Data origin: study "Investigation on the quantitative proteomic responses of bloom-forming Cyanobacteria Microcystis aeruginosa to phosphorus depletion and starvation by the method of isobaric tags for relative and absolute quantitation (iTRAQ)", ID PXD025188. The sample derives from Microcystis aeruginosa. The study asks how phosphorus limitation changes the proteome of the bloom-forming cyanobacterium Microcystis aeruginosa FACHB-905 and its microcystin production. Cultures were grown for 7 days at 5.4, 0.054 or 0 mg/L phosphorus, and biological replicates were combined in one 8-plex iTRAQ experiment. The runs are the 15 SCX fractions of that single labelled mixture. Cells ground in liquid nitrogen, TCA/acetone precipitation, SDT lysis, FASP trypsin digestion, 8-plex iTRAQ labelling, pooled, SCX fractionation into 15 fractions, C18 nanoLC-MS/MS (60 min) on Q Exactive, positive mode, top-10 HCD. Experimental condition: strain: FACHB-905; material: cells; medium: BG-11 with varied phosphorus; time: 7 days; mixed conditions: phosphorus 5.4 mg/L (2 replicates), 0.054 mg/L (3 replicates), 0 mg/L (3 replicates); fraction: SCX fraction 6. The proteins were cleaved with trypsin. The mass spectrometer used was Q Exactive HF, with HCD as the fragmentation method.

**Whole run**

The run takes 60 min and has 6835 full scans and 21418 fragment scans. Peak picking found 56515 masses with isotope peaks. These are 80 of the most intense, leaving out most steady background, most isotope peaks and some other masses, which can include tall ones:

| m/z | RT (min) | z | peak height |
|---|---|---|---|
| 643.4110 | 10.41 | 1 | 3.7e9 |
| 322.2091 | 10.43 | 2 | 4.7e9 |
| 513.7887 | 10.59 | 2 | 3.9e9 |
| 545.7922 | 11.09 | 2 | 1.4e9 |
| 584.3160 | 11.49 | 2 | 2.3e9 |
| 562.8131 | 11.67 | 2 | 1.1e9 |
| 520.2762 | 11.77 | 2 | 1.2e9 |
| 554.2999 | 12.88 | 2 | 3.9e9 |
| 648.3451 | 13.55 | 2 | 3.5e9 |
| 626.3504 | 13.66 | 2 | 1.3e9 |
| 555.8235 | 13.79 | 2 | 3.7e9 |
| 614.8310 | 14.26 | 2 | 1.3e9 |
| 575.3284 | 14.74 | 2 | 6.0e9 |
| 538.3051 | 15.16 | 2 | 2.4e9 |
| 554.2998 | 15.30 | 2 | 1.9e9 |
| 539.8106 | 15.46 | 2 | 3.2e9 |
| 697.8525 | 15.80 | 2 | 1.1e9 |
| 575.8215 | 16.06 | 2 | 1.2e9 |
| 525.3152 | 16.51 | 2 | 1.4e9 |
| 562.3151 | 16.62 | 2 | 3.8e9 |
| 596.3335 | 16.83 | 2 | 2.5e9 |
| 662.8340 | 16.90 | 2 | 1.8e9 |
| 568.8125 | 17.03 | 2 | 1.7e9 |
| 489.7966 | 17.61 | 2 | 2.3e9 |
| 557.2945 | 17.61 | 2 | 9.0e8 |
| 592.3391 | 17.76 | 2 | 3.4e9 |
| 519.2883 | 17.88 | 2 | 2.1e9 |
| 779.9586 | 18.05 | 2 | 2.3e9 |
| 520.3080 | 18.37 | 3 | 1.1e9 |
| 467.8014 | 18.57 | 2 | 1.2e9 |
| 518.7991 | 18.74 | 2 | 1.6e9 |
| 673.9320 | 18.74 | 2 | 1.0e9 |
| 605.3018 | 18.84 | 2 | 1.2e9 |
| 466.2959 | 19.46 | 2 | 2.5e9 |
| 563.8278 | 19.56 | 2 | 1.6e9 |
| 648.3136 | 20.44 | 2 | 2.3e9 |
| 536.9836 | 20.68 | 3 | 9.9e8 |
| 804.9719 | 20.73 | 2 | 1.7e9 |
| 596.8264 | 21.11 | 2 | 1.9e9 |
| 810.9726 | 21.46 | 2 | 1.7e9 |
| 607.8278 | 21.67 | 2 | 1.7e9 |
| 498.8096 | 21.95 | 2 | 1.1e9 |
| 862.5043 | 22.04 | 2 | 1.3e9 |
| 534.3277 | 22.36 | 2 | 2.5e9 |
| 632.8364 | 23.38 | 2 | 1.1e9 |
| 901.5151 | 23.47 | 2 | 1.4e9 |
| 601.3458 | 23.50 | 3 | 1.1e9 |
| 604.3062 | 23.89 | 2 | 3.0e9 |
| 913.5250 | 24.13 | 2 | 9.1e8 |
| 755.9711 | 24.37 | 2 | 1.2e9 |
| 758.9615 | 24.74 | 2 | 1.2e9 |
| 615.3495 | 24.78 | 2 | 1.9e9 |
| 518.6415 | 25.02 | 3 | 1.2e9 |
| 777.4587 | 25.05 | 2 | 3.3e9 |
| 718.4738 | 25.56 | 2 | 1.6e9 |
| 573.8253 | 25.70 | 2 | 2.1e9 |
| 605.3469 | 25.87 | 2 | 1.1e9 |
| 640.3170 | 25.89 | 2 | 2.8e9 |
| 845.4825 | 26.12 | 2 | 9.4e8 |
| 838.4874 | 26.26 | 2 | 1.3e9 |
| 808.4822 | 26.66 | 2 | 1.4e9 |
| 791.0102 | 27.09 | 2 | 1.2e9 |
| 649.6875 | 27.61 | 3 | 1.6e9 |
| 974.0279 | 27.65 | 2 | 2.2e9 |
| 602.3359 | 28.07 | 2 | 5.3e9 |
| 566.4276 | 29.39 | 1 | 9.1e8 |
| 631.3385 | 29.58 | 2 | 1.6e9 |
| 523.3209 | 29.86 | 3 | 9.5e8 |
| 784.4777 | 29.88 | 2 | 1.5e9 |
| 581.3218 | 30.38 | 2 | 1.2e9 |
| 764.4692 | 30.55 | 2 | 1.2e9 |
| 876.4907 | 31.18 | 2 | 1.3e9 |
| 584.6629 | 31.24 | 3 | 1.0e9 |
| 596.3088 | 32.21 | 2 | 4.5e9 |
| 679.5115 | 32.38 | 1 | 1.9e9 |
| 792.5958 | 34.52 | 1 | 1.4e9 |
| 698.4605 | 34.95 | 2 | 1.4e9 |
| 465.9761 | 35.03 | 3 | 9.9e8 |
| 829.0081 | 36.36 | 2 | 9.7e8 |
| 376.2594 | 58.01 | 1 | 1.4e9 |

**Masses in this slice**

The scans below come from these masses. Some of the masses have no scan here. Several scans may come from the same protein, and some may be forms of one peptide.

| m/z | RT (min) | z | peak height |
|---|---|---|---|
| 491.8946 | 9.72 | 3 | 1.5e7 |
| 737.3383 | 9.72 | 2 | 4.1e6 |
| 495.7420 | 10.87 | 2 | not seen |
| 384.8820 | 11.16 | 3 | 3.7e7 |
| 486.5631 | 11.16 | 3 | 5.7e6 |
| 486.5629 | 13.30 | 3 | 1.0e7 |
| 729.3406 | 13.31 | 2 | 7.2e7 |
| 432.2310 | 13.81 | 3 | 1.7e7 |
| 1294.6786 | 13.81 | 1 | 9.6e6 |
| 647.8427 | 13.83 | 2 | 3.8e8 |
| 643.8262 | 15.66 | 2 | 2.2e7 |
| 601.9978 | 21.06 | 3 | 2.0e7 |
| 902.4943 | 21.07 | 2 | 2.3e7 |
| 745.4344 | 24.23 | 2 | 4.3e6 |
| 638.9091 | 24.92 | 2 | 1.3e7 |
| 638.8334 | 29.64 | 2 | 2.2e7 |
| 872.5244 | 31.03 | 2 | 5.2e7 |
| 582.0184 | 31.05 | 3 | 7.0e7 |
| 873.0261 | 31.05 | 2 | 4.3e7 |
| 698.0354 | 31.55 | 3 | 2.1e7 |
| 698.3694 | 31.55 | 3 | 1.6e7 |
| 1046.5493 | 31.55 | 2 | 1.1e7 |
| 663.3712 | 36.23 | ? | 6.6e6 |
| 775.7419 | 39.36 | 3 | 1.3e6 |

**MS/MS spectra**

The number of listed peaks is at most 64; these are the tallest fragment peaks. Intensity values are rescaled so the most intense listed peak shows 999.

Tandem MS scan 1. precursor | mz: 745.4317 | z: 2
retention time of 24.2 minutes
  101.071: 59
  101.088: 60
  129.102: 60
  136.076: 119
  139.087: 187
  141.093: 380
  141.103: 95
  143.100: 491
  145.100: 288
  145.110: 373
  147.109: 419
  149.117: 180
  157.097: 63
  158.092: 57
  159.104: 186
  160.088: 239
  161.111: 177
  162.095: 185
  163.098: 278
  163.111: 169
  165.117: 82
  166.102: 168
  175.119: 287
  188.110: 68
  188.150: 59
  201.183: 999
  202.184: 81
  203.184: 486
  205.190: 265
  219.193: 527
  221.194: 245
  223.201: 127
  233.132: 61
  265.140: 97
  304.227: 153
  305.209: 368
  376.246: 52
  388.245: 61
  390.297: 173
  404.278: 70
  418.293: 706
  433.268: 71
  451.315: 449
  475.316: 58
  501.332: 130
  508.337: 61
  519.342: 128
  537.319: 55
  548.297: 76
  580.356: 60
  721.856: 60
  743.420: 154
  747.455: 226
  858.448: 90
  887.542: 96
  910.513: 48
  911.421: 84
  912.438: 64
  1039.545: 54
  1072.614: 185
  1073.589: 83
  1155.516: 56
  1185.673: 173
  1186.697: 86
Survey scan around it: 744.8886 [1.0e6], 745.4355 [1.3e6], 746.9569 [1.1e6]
Fragment annotation:
- imm Y, 136.076
- cleaved tag, 305.209
- a1, 390.297
- b1, 418.293
- y1, 451.315
- b2-H2O, 501.332
- b2, 519.342
- y2, 580.356
- y3, 743.420
- b4, 747.455
- y4, 858.448
- b5, 910.513
- b6, 1039.545
Match: [iTRAQ8plex]-ITIDYEK[iTRAQ8plex] (0.90)

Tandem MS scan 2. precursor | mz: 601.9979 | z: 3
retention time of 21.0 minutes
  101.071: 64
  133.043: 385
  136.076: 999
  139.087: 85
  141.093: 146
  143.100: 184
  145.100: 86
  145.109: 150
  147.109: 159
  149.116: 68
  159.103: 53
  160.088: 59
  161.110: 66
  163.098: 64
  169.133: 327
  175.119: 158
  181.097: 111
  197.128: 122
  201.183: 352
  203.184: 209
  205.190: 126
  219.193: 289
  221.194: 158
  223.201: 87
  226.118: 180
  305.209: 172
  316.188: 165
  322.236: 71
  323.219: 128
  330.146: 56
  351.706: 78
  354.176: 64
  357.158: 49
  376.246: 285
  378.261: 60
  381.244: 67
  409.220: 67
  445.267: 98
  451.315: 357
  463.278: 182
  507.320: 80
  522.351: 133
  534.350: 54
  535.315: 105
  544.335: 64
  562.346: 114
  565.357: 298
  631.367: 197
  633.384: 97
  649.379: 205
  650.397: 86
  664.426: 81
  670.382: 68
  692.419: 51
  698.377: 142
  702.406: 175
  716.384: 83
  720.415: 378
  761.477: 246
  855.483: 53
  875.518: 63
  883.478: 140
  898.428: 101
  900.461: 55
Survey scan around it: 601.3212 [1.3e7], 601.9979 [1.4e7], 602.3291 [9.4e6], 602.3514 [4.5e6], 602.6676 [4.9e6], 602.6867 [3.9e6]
Fragment annotation:
- imm C(cam), 133.043
- imm Y, 136.076
- internal-PV-CO, 169.133
- internal-PV, 197.128
- cleaved tag, 305.209
- internal-C[Carbamidomethyl]PV, 357.158
- b1, 376.246
- y4^2, 381.244
- b2-H2O, 445.267
- y1, 451.315
- b2, 463.278
- a3, 534.350
- b3-H2O, 544.335
- b3, 562.346
- y2, 565.357
- b4-H2O, 631.367
- b4, 649.379
- y3, 664.426
- a5, 692.419
- b5-H2O, 702.406
- b5, 720.415
- y4, 761.477
- a6, 855.483
- b6, 883.478
Match: [iTRAQ8plex]-ASVSAYC[Carbamidomethyl]PVNK[iTRAQ8plex] (0.99)

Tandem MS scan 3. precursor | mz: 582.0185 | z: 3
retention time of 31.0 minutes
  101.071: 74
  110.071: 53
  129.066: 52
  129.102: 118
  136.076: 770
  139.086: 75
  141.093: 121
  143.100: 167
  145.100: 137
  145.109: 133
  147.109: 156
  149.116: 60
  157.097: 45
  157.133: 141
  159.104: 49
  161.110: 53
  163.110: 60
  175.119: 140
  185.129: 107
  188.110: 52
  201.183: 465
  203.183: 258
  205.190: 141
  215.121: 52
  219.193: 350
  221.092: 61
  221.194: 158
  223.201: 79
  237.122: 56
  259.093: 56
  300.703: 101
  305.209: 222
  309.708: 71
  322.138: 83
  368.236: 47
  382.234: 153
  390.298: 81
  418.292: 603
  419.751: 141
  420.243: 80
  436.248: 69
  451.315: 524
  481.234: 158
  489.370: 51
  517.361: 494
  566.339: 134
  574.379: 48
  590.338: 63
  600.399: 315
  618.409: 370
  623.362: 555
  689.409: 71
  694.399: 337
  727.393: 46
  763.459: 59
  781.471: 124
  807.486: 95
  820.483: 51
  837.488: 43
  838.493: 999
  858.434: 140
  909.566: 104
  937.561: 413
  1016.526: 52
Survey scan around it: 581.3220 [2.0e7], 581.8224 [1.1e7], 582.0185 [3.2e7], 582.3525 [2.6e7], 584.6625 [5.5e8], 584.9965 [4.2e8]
Fragment annotation:
- internal-AG-CO, 101.071
- internal-AG, 129.066
- internal-GV-CO, 129.102
- imm Y, 136.076
- internal-GV, 157.097
- internal-LA-CO, 157.133
- internal-LA, 185.129
- internal-YG, 221.092
- cleaved tag, 305.209
- internal-TYG, 322.138
- a1, 390.298
- b1, 418.292
- y1, 451.315
- a2, 489.370
- b2, 517.361
- y2, 566.339
- b3-H2O, 600.399
- b3, 618.409
- y3, 623.362
- y4, 694.399
- b4-H2O, 763.459
- b4, 781.471
- y5, 807.486
- b5-H2O, 820.483
- b5, 838.493
- a6, 909.566
- b6, 937.561
Match: [iTRAQ8plex]-LVTYGVLAGDK[iTRAQ8plex] (0.99)

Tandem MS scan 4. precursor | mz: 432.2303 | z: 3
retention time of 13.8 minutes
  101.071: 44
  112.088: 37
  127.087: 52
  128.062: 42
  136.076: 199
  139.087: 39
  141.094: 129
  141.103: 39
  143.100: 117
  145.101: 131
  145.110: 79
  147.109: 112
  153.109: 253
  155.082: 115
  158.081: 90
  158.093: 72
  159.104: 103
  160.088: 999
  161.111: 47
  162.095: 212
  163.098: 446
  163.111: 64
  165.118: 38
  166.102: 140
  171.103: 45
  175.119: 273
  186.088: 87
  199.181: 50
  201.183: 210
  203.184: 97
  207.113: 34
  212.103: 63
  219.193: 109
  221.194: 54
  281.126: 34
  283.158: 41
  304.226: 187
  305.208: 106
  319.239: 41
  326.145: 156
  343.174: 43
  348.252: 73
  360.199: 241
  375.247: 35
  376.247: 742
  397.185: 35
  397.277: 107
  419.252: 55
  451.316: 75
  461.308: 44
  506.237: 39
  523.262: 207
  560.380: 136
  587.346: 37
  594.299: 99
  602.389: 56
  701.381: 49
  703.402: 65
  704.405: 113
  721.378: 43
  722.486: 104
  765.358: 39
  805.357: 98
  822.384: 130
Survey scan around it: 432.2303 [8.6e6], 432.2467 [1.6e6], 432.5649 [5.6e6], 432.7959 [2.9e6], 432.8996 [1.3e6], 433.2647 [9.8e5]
Fragment annotation:
- imm Q, 101.071
- imm R-NH3, 112.088
- imm Y, 136.076
- y1-NH3, 158.093
- y1, 175.119
- internal-PGG, 212.103
- internal-PGGN, 326.145
- y3-NH3, 343.174
- a1, 348.252
- y3, 360.199
- b1, 376.247
- internal-PGGNA, 397.185
- y4-NH3, 506.237
- y4, 523.262
- b4, 587.346
- y5, 594.299
- b5, 701.381
- y7, 765.358
- y8-NH3, 805.357
- y8, 822.384
Match: [iTRAQ8plex]-APGGNAYGQR (0.99)

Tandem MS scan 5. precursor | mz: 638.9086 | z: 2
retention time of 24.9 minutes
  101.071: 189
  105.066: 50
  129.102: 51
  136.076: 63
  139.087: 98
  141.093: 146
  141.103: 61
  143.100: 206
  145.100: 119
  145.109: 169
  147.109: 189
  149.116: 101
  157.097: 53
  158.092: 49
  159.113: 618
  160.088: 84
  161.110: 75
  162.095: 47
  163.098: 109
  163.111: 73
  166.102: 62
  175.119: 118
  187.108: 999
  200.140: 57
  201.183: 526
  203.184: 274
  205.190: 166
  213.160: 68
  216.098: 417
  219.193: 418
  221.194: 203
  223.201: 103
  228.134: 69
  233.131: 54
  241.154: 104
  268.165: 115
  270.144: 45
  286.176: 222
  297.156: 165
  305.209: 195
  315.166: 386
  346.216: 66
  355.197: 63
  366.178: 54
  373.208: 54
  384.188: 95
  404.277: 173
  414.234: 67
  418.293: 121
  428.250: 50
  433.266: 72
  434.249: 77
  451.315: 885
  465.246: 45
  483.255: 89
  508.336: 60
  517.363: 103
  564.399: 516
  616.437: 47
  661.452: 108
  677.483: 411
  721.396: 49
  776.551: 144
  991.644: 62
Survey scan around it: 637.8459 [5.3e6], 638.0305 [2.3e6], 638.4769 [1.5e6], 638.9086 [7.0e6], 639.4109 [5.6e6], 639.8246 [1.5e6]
Fragment annotation:
- imm Q, 101.071
- a2, 159.113
- b2, 187.108
- b3-H2O, 268.165
- b3, 286.176
- internal-VSQ-H2O, 297.156
- internal-VSQ, 315.166
- b4-H2O, 355.197
- b4, 373.208
- internal-VVSQ, 414.234
- internal-SQVI, 428.250
- y1, 451.315
- b5-H2O, 483.255
- y2, 564.399
- y3, 677.483
- y4, 776.551
- y6, 991.644
Match: SVVSQVILK[iTRAQ8plex] (0.99)

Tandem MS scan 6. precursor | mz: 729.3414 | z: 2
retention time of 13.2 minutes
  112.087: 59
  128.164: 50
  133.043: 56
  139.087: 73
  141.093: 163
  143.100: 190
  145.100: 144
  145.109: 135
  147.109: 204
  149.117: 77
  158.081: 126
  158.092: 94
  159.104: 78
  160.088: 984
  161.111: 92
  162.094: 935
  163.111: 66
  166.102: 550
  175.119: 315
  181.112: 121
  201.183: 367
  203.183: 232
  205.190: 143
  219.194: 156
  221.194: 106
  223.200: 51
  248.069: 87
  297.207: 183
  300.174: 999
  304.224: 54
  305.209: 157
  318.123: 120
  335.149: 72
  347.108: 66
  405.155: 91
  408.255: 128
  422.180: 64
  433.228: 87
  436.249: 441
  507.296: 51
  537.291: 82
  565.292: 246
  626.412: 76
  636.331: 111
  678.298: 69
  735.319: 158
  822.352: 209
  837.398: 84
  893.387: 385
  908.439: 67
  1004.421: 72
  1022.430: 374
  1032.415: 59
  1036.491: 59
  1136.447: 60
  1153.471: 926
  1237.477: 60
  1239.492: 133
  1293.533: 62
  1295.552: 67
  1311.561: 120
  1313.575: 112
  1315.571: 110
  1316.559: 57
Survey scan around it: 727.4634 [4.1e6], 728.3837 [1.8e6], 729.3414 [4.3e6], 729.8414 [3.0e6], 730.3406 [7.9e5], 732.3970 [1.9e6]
Fragment annotation:
- imm R-NH3, 112.087
- imm C(cam), 133.043
- y1-NH3, 158.092
- y1, 175.119
- y2-NH3, 318.123
- y2, 335.149
- y3-NH3, 405.155
- a1, 408.255
- y3, 422.180
- b1, 436.249
- a2, 537.291
- b2, 565.292
- b3, 636.331
- y6, 678.298
- y7, 735.319
- y8, 822.352
- b6, 837.398
- y9, 893.387
- b7, 908.439
- y10-H2O, 1004.421
- y10, 1022.430
- b8, 1036.491
Match: [iTRAQ8plex]-MEASGGAQSC[Carbamidomethyl]R (0.99)

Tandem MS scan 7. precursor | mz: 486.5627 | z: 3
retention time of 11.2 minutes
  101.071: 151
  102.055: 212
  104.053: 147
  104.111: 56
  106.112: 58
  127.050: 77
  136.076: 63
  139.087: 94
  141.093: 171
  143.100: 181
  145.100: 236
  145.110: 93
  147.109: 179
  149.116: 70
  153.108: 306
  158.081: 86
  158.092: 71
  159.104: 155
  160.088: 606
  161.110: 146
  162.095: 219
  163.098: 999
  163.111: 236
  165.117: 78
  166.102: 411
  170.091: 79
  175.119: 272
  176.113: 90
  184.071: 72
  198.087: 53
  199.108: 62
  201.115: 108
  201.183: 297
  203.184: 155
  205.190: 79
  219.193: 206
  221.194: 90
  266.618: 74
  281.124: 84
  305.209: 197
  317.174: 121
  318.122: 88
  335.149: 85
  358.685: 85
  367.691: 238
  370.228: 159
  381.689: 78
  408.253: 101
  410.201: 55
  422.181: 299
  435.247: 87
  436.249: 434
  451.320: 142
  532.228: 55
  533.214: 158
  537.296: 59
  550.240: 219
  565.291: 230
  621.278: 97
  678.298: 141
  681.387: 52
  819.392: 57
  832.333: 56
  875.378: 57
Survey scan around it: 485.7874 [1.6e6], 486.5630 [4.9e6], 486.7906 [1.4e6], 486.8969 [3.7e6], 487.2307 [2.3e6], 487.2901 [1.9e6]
Same neutral mass as scan 6, in a different charge state, but 2 min earlier. Recurring here: that scan's b1, b2, y1, y2, y3 and y6.
Fragment annotation:
- imm Q, 101.071
- imm E, 102.055
- imm M, 104.053
- y1-NH3, 158.092
- y1, 175.119
- y4-H2O^2, 266.618
- y2-NH3, 318.122
- y2, 335.149
- a1, 408.253
- y3, 422.181
- b1, 436.249
- y4-H2O, 532.228
- y4-NH3, 533.214
- a2, 537.296
- y4, 550.240
- b2, 565.291
- y5, 621.278
- y6, 678.298
- b6-H2O, 819.392
- y9-H2O, 875.378
Match: [iTRAQ8plex]-MEASGGAQSC[Carbamidomethyl]R (0.99)

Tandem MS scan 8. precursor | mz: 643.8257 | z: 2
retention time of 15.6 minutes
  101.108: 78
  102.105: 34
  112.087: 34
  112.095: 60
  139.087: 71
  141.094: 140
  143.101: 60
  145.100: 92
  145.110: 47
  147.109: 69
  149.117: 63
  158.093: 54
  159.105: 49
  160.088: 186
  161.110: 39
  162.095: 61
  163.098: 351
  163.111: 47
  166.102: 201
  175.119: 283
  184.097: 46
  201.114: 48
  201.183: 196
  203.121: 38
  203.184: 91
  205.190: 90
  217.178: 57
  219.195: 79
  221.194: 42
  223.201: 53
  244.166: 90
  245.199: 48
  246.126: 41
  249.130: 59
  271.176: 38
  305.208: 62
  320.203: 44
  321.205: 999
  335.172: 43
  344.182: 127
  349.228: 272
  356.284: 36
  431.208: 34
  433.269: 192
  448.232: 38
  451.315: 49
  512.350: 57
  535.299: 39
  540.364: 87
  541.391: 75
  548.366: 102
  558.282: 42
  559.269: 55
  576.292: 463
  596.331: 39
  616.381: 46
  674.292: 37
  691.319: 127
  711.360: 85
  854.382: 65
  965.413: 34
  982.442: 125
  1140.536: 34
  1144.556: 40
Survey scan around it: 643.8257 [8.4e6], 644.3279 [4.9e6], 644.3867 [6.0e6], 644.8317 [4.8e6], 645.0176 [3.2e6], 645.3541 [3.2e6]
Fragment annotation:
- imm R-NH3, 112.087
- y1-NH3, 158.093
- y1, 175.119
- y2-NH3, 271.176
- y3-NH3, 431.208
- b1, 433.269
- y3, 448.232
- y4-H2O, 558.282
- y4-NH3, 559.269
- y4, 576.292
- b2, 596.331
- y5-NH3, 674.292
- y5, 691.319
- b3, 711.360
- y6, 854.382
Match: [iTRAQ8plex]-QYN[Deamidated]QC[Carbamidomethyl]LR (0.99)

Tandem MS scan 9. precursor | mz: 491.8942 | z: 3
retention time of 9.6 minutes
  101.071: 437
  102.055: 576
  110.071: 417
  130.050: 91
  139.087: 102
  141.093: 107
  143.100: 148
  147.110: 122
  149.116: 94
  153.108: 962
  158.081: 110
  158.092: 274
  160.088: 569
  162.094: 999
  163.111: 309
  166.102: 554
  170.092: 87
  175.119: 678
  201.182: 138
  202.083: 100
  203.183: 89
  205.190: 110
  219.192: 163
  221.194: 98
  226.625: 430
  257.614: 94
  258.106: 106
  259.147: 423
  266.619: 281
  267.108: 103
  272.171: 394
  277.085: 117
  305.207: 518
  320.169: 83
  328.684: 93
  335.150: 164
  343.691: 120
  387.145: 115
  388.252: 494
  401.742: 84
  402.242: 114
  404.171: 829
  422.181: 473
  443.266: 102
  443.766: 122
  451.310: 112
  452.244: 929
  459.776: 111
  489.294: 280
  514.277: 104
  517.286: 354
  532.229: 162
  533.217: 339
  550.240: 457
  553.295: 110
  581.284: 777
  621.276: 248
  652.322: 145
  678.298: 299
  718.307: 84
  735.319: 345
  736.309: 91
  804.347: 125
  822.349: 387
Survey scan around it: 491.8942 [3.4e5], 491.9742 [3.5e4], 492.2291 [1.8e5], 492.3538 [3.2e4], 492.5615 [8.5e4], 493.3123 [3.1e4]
Relative to scan 6, the neutral mass is about 15.99 Da heavier. Shared peaks include scan 6's y1, y2, y3, y6, y7 and y8. Shifted by that mass: scan 6's b1 to 452.244, b2 to 581.284, b3 to 652.322.
Fragment annotation:
- imm Q, 101.071
- imm E, 102.055
- y1-NH3, 158.092
- y1, 175.119
- internal-SGG, 202.083
- y4-H2O^2, 266.619
- y4-NH3^2, 267.108
- y2, 335.150
- y3-H2O, 404.171
- y3, 422.181
- b1, 452.244
- y4-H2O, 532.229
- y4-NH3, 533.217
- y4, 550.240
- a2, 553.295
- b2, 581.284
- y5, 621.276
- b3, 652.322
- y6, 678.298
- y7, 735.319
- y8-H2O, 804.347
- y8, 822.349
Match: [iTRAQ8plex]-M[Oxidation]EASGGAQSC[Carbamidomethyl]R (0.99)

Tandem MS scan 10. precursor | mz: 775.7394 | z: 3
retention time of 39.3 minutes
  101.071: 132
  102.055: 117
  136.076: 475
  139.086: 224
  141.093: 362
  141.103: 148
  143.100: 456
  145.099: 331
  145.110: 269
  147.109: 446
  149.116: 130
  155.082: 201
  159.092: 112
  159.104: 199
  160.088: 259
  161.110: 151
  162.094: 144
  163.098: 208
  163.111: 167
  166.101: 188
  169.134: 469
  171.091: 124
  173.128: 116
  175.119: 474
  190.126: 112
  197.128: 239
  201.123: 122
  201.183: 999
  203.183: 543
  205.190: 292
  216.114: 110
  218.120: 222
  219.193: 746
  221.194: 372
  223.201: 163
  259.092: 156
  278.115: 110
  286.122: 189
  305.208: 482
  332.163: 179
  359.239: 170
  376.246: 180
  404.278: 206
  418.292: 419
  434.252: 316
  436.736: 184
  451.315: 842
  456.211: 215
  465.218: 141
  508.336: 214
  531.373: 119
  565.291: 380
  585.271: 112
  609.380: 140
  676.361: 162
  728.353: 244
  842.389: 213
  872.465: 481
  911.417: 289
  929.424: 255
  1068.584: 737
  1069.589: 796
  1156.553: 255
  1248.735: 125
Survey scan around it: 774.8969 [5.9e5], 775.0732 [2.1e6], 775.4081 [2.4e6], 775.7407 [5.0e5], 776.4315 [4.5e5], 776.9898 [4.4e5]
Fragment annotation:
- imm E, 102.055
- imm Y, 136.076
- y1, 175.119
- internal-PGM, 286.122
- cleaved tag, 305.208
- y3, 359.239
- b1, 434.252
- y8^2, 436.736
- b2, 565.291
- b3, 728.353
- b4, 842.389
- y8, 872.465
- b5-H2O, 911.417
- b5, 929.424
- y10, 1068.584
- y10 iso1, 1069.589
- b7, 1156.553
Match: [iTRAQ8plex]-EMYNSLNVPVPGMVEAIR selected as M+2 (0.99)

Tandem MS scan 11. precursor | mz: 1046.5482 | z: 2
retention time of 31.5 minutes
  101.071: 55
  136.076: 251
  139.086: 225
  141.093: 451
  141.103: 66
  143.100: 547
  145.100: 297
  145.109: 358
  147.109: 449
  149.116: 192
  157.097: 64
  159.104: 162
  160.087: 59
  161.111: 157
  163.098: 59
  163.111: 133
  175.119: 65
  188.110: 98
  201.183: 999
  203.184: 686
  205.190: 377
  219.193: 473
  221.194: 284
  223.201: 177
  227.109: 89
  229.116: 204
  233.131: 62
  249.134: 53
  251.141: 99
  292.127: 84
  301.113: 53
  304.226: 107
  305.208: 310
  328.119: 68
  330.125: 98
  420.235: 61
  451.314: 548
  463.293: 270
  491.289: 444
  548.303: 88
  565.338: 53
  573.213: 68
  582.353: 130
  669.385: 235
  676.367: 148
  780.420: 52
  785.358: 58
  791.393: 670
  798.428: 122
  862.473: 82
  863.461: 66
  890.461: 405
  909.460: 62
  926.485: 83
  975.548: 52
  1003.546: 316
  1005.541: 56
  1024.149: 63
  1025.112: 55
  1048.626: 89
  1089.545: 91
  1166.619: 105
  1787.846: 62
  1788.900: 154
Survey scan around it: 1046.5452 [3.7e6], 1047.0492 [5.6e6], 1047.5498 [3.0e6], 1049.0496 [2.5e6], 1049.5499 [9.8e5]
Fragment annotation:
- imm Q, 101.071
- imm Y, 136.076
- internal-GQD, 301.113
- cleaved tag, 305.208
- y1, 451.314
- a1, 463.293
- b1, 491.289
- y2, 582.353
- y3, 669.385
- b3, 676.367
- y4-H2O, 780.420
- b4, 791.393
- y4, 798.428
- b5, 890.461
- y5-NH3, 909.460
- y5, 926.485
- a6, 975.548
- b6, 1003.546
- y6, 1089.545
Match: [iTRAQ8plex]-WGQDVLYQESMK[iTRAQ8plex] (0.99)

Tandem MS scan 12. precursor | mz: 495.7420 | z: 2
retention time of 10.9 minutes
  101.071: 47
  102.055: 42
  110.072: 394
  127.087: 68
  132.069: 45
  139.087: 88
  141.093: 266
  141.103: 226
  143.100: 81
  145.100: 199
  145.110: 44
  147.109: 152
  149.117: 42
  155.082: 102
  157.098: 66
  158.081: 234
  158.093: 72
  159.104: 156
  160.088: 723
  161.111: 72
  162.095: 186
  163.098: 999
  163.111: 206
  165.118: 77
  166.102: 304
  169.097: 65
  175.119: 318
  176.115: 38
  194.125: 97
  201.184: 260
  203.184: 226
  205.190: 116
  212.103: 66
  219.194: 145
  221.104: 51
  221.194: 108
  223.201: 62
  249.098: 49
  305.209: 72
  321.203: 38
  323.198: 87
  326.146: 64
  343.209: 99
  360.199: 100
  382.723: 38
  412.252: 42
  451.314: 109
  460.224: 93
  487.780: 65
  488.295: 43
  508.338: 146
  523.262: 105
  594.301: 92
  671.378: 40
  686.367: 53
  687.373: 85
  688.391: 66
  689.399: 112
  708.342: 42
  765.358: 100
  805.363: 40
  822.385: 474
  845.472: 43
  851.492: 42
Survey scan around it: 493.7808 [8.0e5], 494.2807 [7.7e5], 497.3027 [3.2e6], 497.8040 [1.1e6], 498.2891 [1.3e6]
Against scan 4, the neutral mass is about 304.20 Da lighter. Shared peaks include that scan's y1, y3, y4, y5, y7 and y8.
Fragment annotation:
- imm Q, 101.071
- a2, 141.103
- y1-NH3, 158.093
- b2, 169.097
- y1, 175.119
- y3, 360.199
- y9^2, 460.224
- y4, 523.262
- y5, 594.301
- y6, 708.342
- y7, 765.358
- y8-NH3, 805.363
- y8, 822.385
Match: APGGNAYGQR (0.99)

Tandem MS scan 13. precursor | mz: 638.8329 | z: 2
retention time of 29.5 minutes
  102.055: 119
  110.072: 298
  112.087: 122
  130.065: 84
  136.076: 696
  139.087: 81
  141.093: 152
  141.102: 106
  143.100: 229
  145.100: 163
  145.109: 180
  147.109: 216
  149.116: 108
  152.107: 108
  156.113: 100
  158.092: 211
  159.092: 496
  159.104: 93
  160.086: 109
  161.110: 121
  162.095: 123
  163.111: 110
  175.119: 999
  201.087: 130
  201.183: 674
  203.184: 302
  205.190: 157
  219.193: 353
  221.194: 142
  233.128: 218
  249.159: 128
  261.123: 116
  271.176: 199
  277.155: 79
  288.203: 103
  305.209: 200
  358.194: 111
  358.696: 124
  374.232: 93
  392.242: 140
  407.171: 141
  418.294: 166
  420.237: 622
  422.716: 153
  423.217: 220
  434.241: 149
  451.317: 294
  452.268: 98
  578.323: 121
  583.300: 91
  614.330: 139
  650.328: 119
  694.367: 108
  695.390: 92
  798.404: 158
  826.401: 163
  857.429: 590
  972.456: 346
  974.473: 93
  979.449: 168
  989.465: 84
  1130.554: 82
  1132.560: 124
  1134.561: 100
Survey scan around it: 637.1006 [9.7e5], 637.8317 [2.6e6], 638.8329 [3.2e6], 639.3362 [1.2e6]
Fragment annotation:
- imm R-NH3, 112.087
- imm Y, 136.076
- y1-NH3, 158.092
- imm W, 159.092
- y1, 175.119
- y2-NH3, 271.176
- y2, 288.203
- a1, 392.242
- internal-YGW, 407.171
- b1, 420.237
- y3-NH3, 434.241
- b2, 583.300
- y5, 694.367
- a4, 798.404
- b4, 826.401
- y6, 857.429
- b5, 989.465
Match: [iTRAQ8plex]-DYGWYLR (0.90)

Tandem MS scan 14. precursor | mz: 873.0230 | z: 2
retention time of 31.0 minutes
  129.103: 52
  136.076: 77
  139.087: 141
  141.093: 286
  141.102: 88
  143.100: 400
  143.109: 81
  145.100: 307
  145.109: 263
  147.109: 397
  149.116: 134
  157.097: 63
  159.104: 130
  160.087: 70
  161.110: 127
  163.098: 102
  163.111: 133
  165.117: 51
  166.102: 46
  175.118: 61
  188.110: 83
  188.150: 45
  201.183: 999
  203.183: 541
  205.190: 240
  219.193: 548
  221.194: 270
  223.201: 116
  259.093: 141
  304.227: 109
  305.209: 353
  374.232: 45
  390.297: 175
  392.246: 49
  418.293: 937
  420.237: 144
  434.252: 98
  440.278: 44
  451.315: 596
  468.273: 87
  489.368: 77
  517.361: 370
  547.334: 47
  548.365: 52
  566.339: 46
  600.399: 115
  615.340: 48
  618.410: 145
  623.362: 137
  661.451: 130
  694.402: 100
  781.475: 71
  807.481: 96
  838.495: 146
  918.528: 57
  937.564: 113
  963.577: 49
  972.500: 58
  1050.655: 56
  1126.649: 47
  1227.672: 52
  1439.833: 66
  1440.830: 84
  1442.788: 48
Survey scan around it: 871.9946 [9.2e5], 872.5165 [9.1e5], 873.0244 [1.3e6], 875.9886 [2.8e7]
Fragment annotation:
- imm Y, 136.076
- cleaved tag, 305.209
- a1, 390.297
- b1, 418.293
- y1, 451.315
- a2, 489.368
- b2, 517.361
- y2, 566.339
- b3-H2O, 600.399
- b3, 618.410
- y3, 623.362
- y4, 694.402
- b4, 781.475
- y5, 807.481
- b5, 838.495
- b6, 937.564
- y7, 963.577
- b7, 1050.655
- y8, 1126.649
- y9, 1227.672
Match: [iTRAQ8plex]-LVTYGVLAGDK[iTRAQ8plex] selected as M+1 (0.99)

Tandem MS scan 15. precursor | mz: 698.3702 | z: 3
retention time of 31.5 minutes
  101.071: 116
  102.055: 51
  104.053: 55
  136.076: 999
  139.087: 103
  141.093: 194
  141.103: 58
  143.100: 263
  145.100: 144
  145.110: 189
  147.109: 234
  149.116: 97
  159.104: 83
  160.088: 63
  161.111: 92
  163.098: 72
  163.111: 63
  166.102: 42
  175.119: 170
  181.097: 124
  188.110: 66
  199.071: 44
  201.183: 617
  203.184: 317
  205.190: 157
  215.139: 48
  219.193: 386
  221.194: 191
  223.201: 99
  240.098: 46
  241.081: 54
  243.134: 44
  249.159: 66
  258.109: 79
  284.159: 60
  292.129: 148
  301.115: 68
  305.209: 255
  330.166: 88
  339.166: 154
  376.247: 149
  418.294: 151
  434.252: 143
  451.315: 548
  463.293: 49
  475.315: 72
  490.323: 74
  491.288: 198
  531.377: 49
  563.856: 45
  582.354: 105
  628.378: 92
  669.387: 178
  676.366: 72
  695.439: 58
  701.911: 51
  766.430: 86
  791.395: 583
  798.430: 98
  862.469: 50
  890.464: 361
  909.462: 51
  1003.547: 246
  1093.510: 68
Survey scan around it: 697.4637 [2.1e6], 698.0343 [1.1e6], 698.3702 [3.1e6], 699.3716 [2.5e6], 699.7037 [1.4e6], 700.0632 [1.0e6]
Fragment annotation:
- imm Q, 101.071
- imm E, 102.055
- imm M, 104.053
- imm Y, 136.076
- internal-GQD, 301.115
- cleaved tag, 305.209
- y1, 451.315
- a1, 463.293
- b1, 491.288
- y2, 582.354
- y3, 669.387
- b3, 676.366
- b4, 791.395
- y4, 798.430
- a5, 862.469
- b5, 890.464
- y5-NH3, 909.462
- b6, 1003.547
Match: [iTRAQ8plex]-WGQDVLYQESMK[iTRAQ8plex] selected as M+1 (0.99)

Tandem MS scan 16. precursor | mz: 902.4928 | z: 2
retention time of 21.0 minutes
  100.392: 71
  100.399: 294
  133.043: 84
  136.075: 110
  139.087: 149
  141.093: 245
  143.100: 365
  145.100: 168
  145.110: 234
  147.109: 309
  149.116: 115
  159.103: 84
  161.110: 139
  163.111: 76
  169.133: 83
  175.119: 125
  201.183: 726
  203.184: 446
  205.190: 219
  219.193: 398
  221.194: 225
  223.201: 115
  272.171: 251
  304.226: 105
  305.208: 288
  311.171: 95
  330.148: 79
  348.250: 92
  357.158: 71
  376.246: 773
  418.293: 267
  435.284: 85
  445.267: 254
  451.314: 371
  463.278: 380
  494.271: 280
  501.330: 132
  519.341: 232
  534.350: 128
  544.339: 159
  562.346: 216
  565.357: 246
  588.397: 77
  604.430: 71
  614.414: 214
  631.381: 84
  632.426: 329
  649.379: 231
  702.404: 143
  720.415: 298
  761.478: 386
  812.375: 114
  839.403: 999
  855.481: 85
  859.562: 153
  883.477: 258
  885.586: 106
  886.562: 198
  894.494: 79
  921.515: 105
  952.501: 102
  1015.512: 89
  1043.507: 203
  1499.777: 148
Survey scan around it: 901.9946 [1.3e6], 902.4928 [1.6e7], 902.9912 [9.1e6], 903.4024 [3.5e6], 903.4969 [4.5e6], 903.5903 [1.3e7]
The same neutral mass as scan 2, at another charge and at about the same time. The peaks in common include scan 2's b2, b3, b4, b5, b6, y1, y2 and y4.
Fragment annotation:
- imm C(cam), 133.043
- imm Y, 136.075
- cleaved tag, 305.208
- internal-PVN, 311.171
- a1, 348.250
- internal-C[Carbamidomethyl]PV, 357.158
- b1, 376.246
- a2, 435.284
- b2-H2O, 445.267
- y1, 451.314
- b2, 463.278
- a3, 534.350
- b3-H2O, 544.339
- b3, 562.346
- y2, 565.357
- b4, 649.379
- b5-H2O, 702.404
- b5, 720.415
- y4, 761.478
- a6, 855.481
- b6, 883.477
- y5, 921.515
- a7, 1015.512
- b7, 1043.507
Match: [iTRAQ8plex]-ASVSAYC[Carbamidomethyl]PVNK[iTRAQ8plex] (0.99)

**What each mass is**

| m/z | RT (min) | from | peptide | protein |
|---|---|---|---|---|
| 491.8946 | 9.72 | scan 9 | [iTRAQ8plex]-M[Oxidation]EASGGAQSC[Carbamidomethyl]R | opcA |
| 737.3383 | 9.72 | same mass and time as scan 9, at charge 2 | [iTRAQ8plex]-M[Oxidation]EASGGAQSC[Carbamidomethyl]R | opcA |
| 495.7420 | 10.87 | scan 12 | APGGNAYGQR | apcD |
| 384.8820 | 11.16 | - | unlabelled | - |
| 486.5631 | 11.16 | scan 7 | [iTRAQ8plex]-MEASGGAQSC[Carbamidomethyl]R | opcA |
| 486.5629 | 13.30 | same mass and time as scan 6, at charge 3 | [iTRAQ8plex]-MEASGGAQSC[Carbamidomethyl]R | opcA |
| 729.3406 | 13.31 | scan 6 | [iTRAQ8plex]-MEASGGAQSC[Carbamidomethyl]R | opcA |
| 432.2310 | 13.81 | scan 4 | [iTRAQ8plex]-APGGNAYGQR | apcD |
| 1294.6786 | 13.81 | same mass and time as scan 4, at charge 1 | [iTRAQ8plex]-APGGNAYGQR | apcD |
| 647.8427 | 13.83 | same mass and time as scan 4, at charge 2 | [iTRAQ8plex]-APGGNAYGQR | apcD |
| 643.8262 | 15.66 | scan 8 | [iTRAQ8plex]-QYN[Deamidated]QC[Carbamidomethyl]LR | apcD |
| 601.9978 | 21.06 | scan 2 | [iTRAQ8plex]-ASVSAYC[Carbamidomethyl]PVNK[iTRAQ8plex] | opcA |
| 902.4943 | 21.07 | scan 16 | [iTRAQ8plex]-ASVSAYC[Carbamidomethyl]PVNK[iTRAQ8plex] | opcA |
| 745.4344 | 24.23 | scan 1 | [iTRAQ8plex]-ITIDYEK[iTRAQ8plex] | opcA |
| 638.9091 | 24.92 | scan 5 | SVVSQVILK[iTRAQ8plex] | apcD |
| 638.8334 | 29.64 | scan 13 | [iTRAQ8plex]-DYGWYLR | apcD |
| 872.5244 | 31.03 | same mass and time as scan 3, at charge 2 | [iTRAQ8plex]-LVTYGVLAGDK[iTRAQ8plex] | apcD |
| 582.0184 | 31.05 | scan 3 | [iTRAQ8plex]-LVTYGVLAGDK[iTRAQ8plex] | apcD |
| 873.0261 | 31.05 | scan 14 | [iTRAQ8plex]-LVTYGVLAGDK[iTRAQ8plex] selected as M+1 | apcD |
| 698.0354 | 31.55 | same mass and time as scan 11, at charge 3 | [iTRAQ8plex]-WGQDVLYQESMK[iTRAQ8plex] | opcA |
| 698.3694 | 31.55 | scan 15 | [iTRAQ8plex]-WGQDVLYQESMK[iTRAQ8plex] selected as M+1 | opcA |
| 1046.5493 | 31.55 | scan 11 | [iTRAQ8plex]-WGQDVLYQESMK[iTRAQ8plex] | opcA |
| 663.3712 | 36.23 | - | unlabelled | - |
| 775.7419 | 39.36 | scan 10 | [iTRAQ8plex]-EMYNSLNVPVPGMVEAIR selected as M+2 | apcD |

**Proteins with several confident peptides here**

- Scans 1, 2, 6, 7, 9, 11, 15 and 16: 4 peptides of Glucose 6-phosphate dehydrogenase assembly protein (opcA, B0JT84). These scans cover residues 162-172, 296-302, 395-405 and 428-439 of its 451 residues.
- Scans 3, 4, 5, 8, 10, 12, 13 and 14: 6 peptides of Allophycocyanin-B (apcD, B0JUJ7). These scans cover residues 2-10, 67-101 and 114-131 of its 161 residues.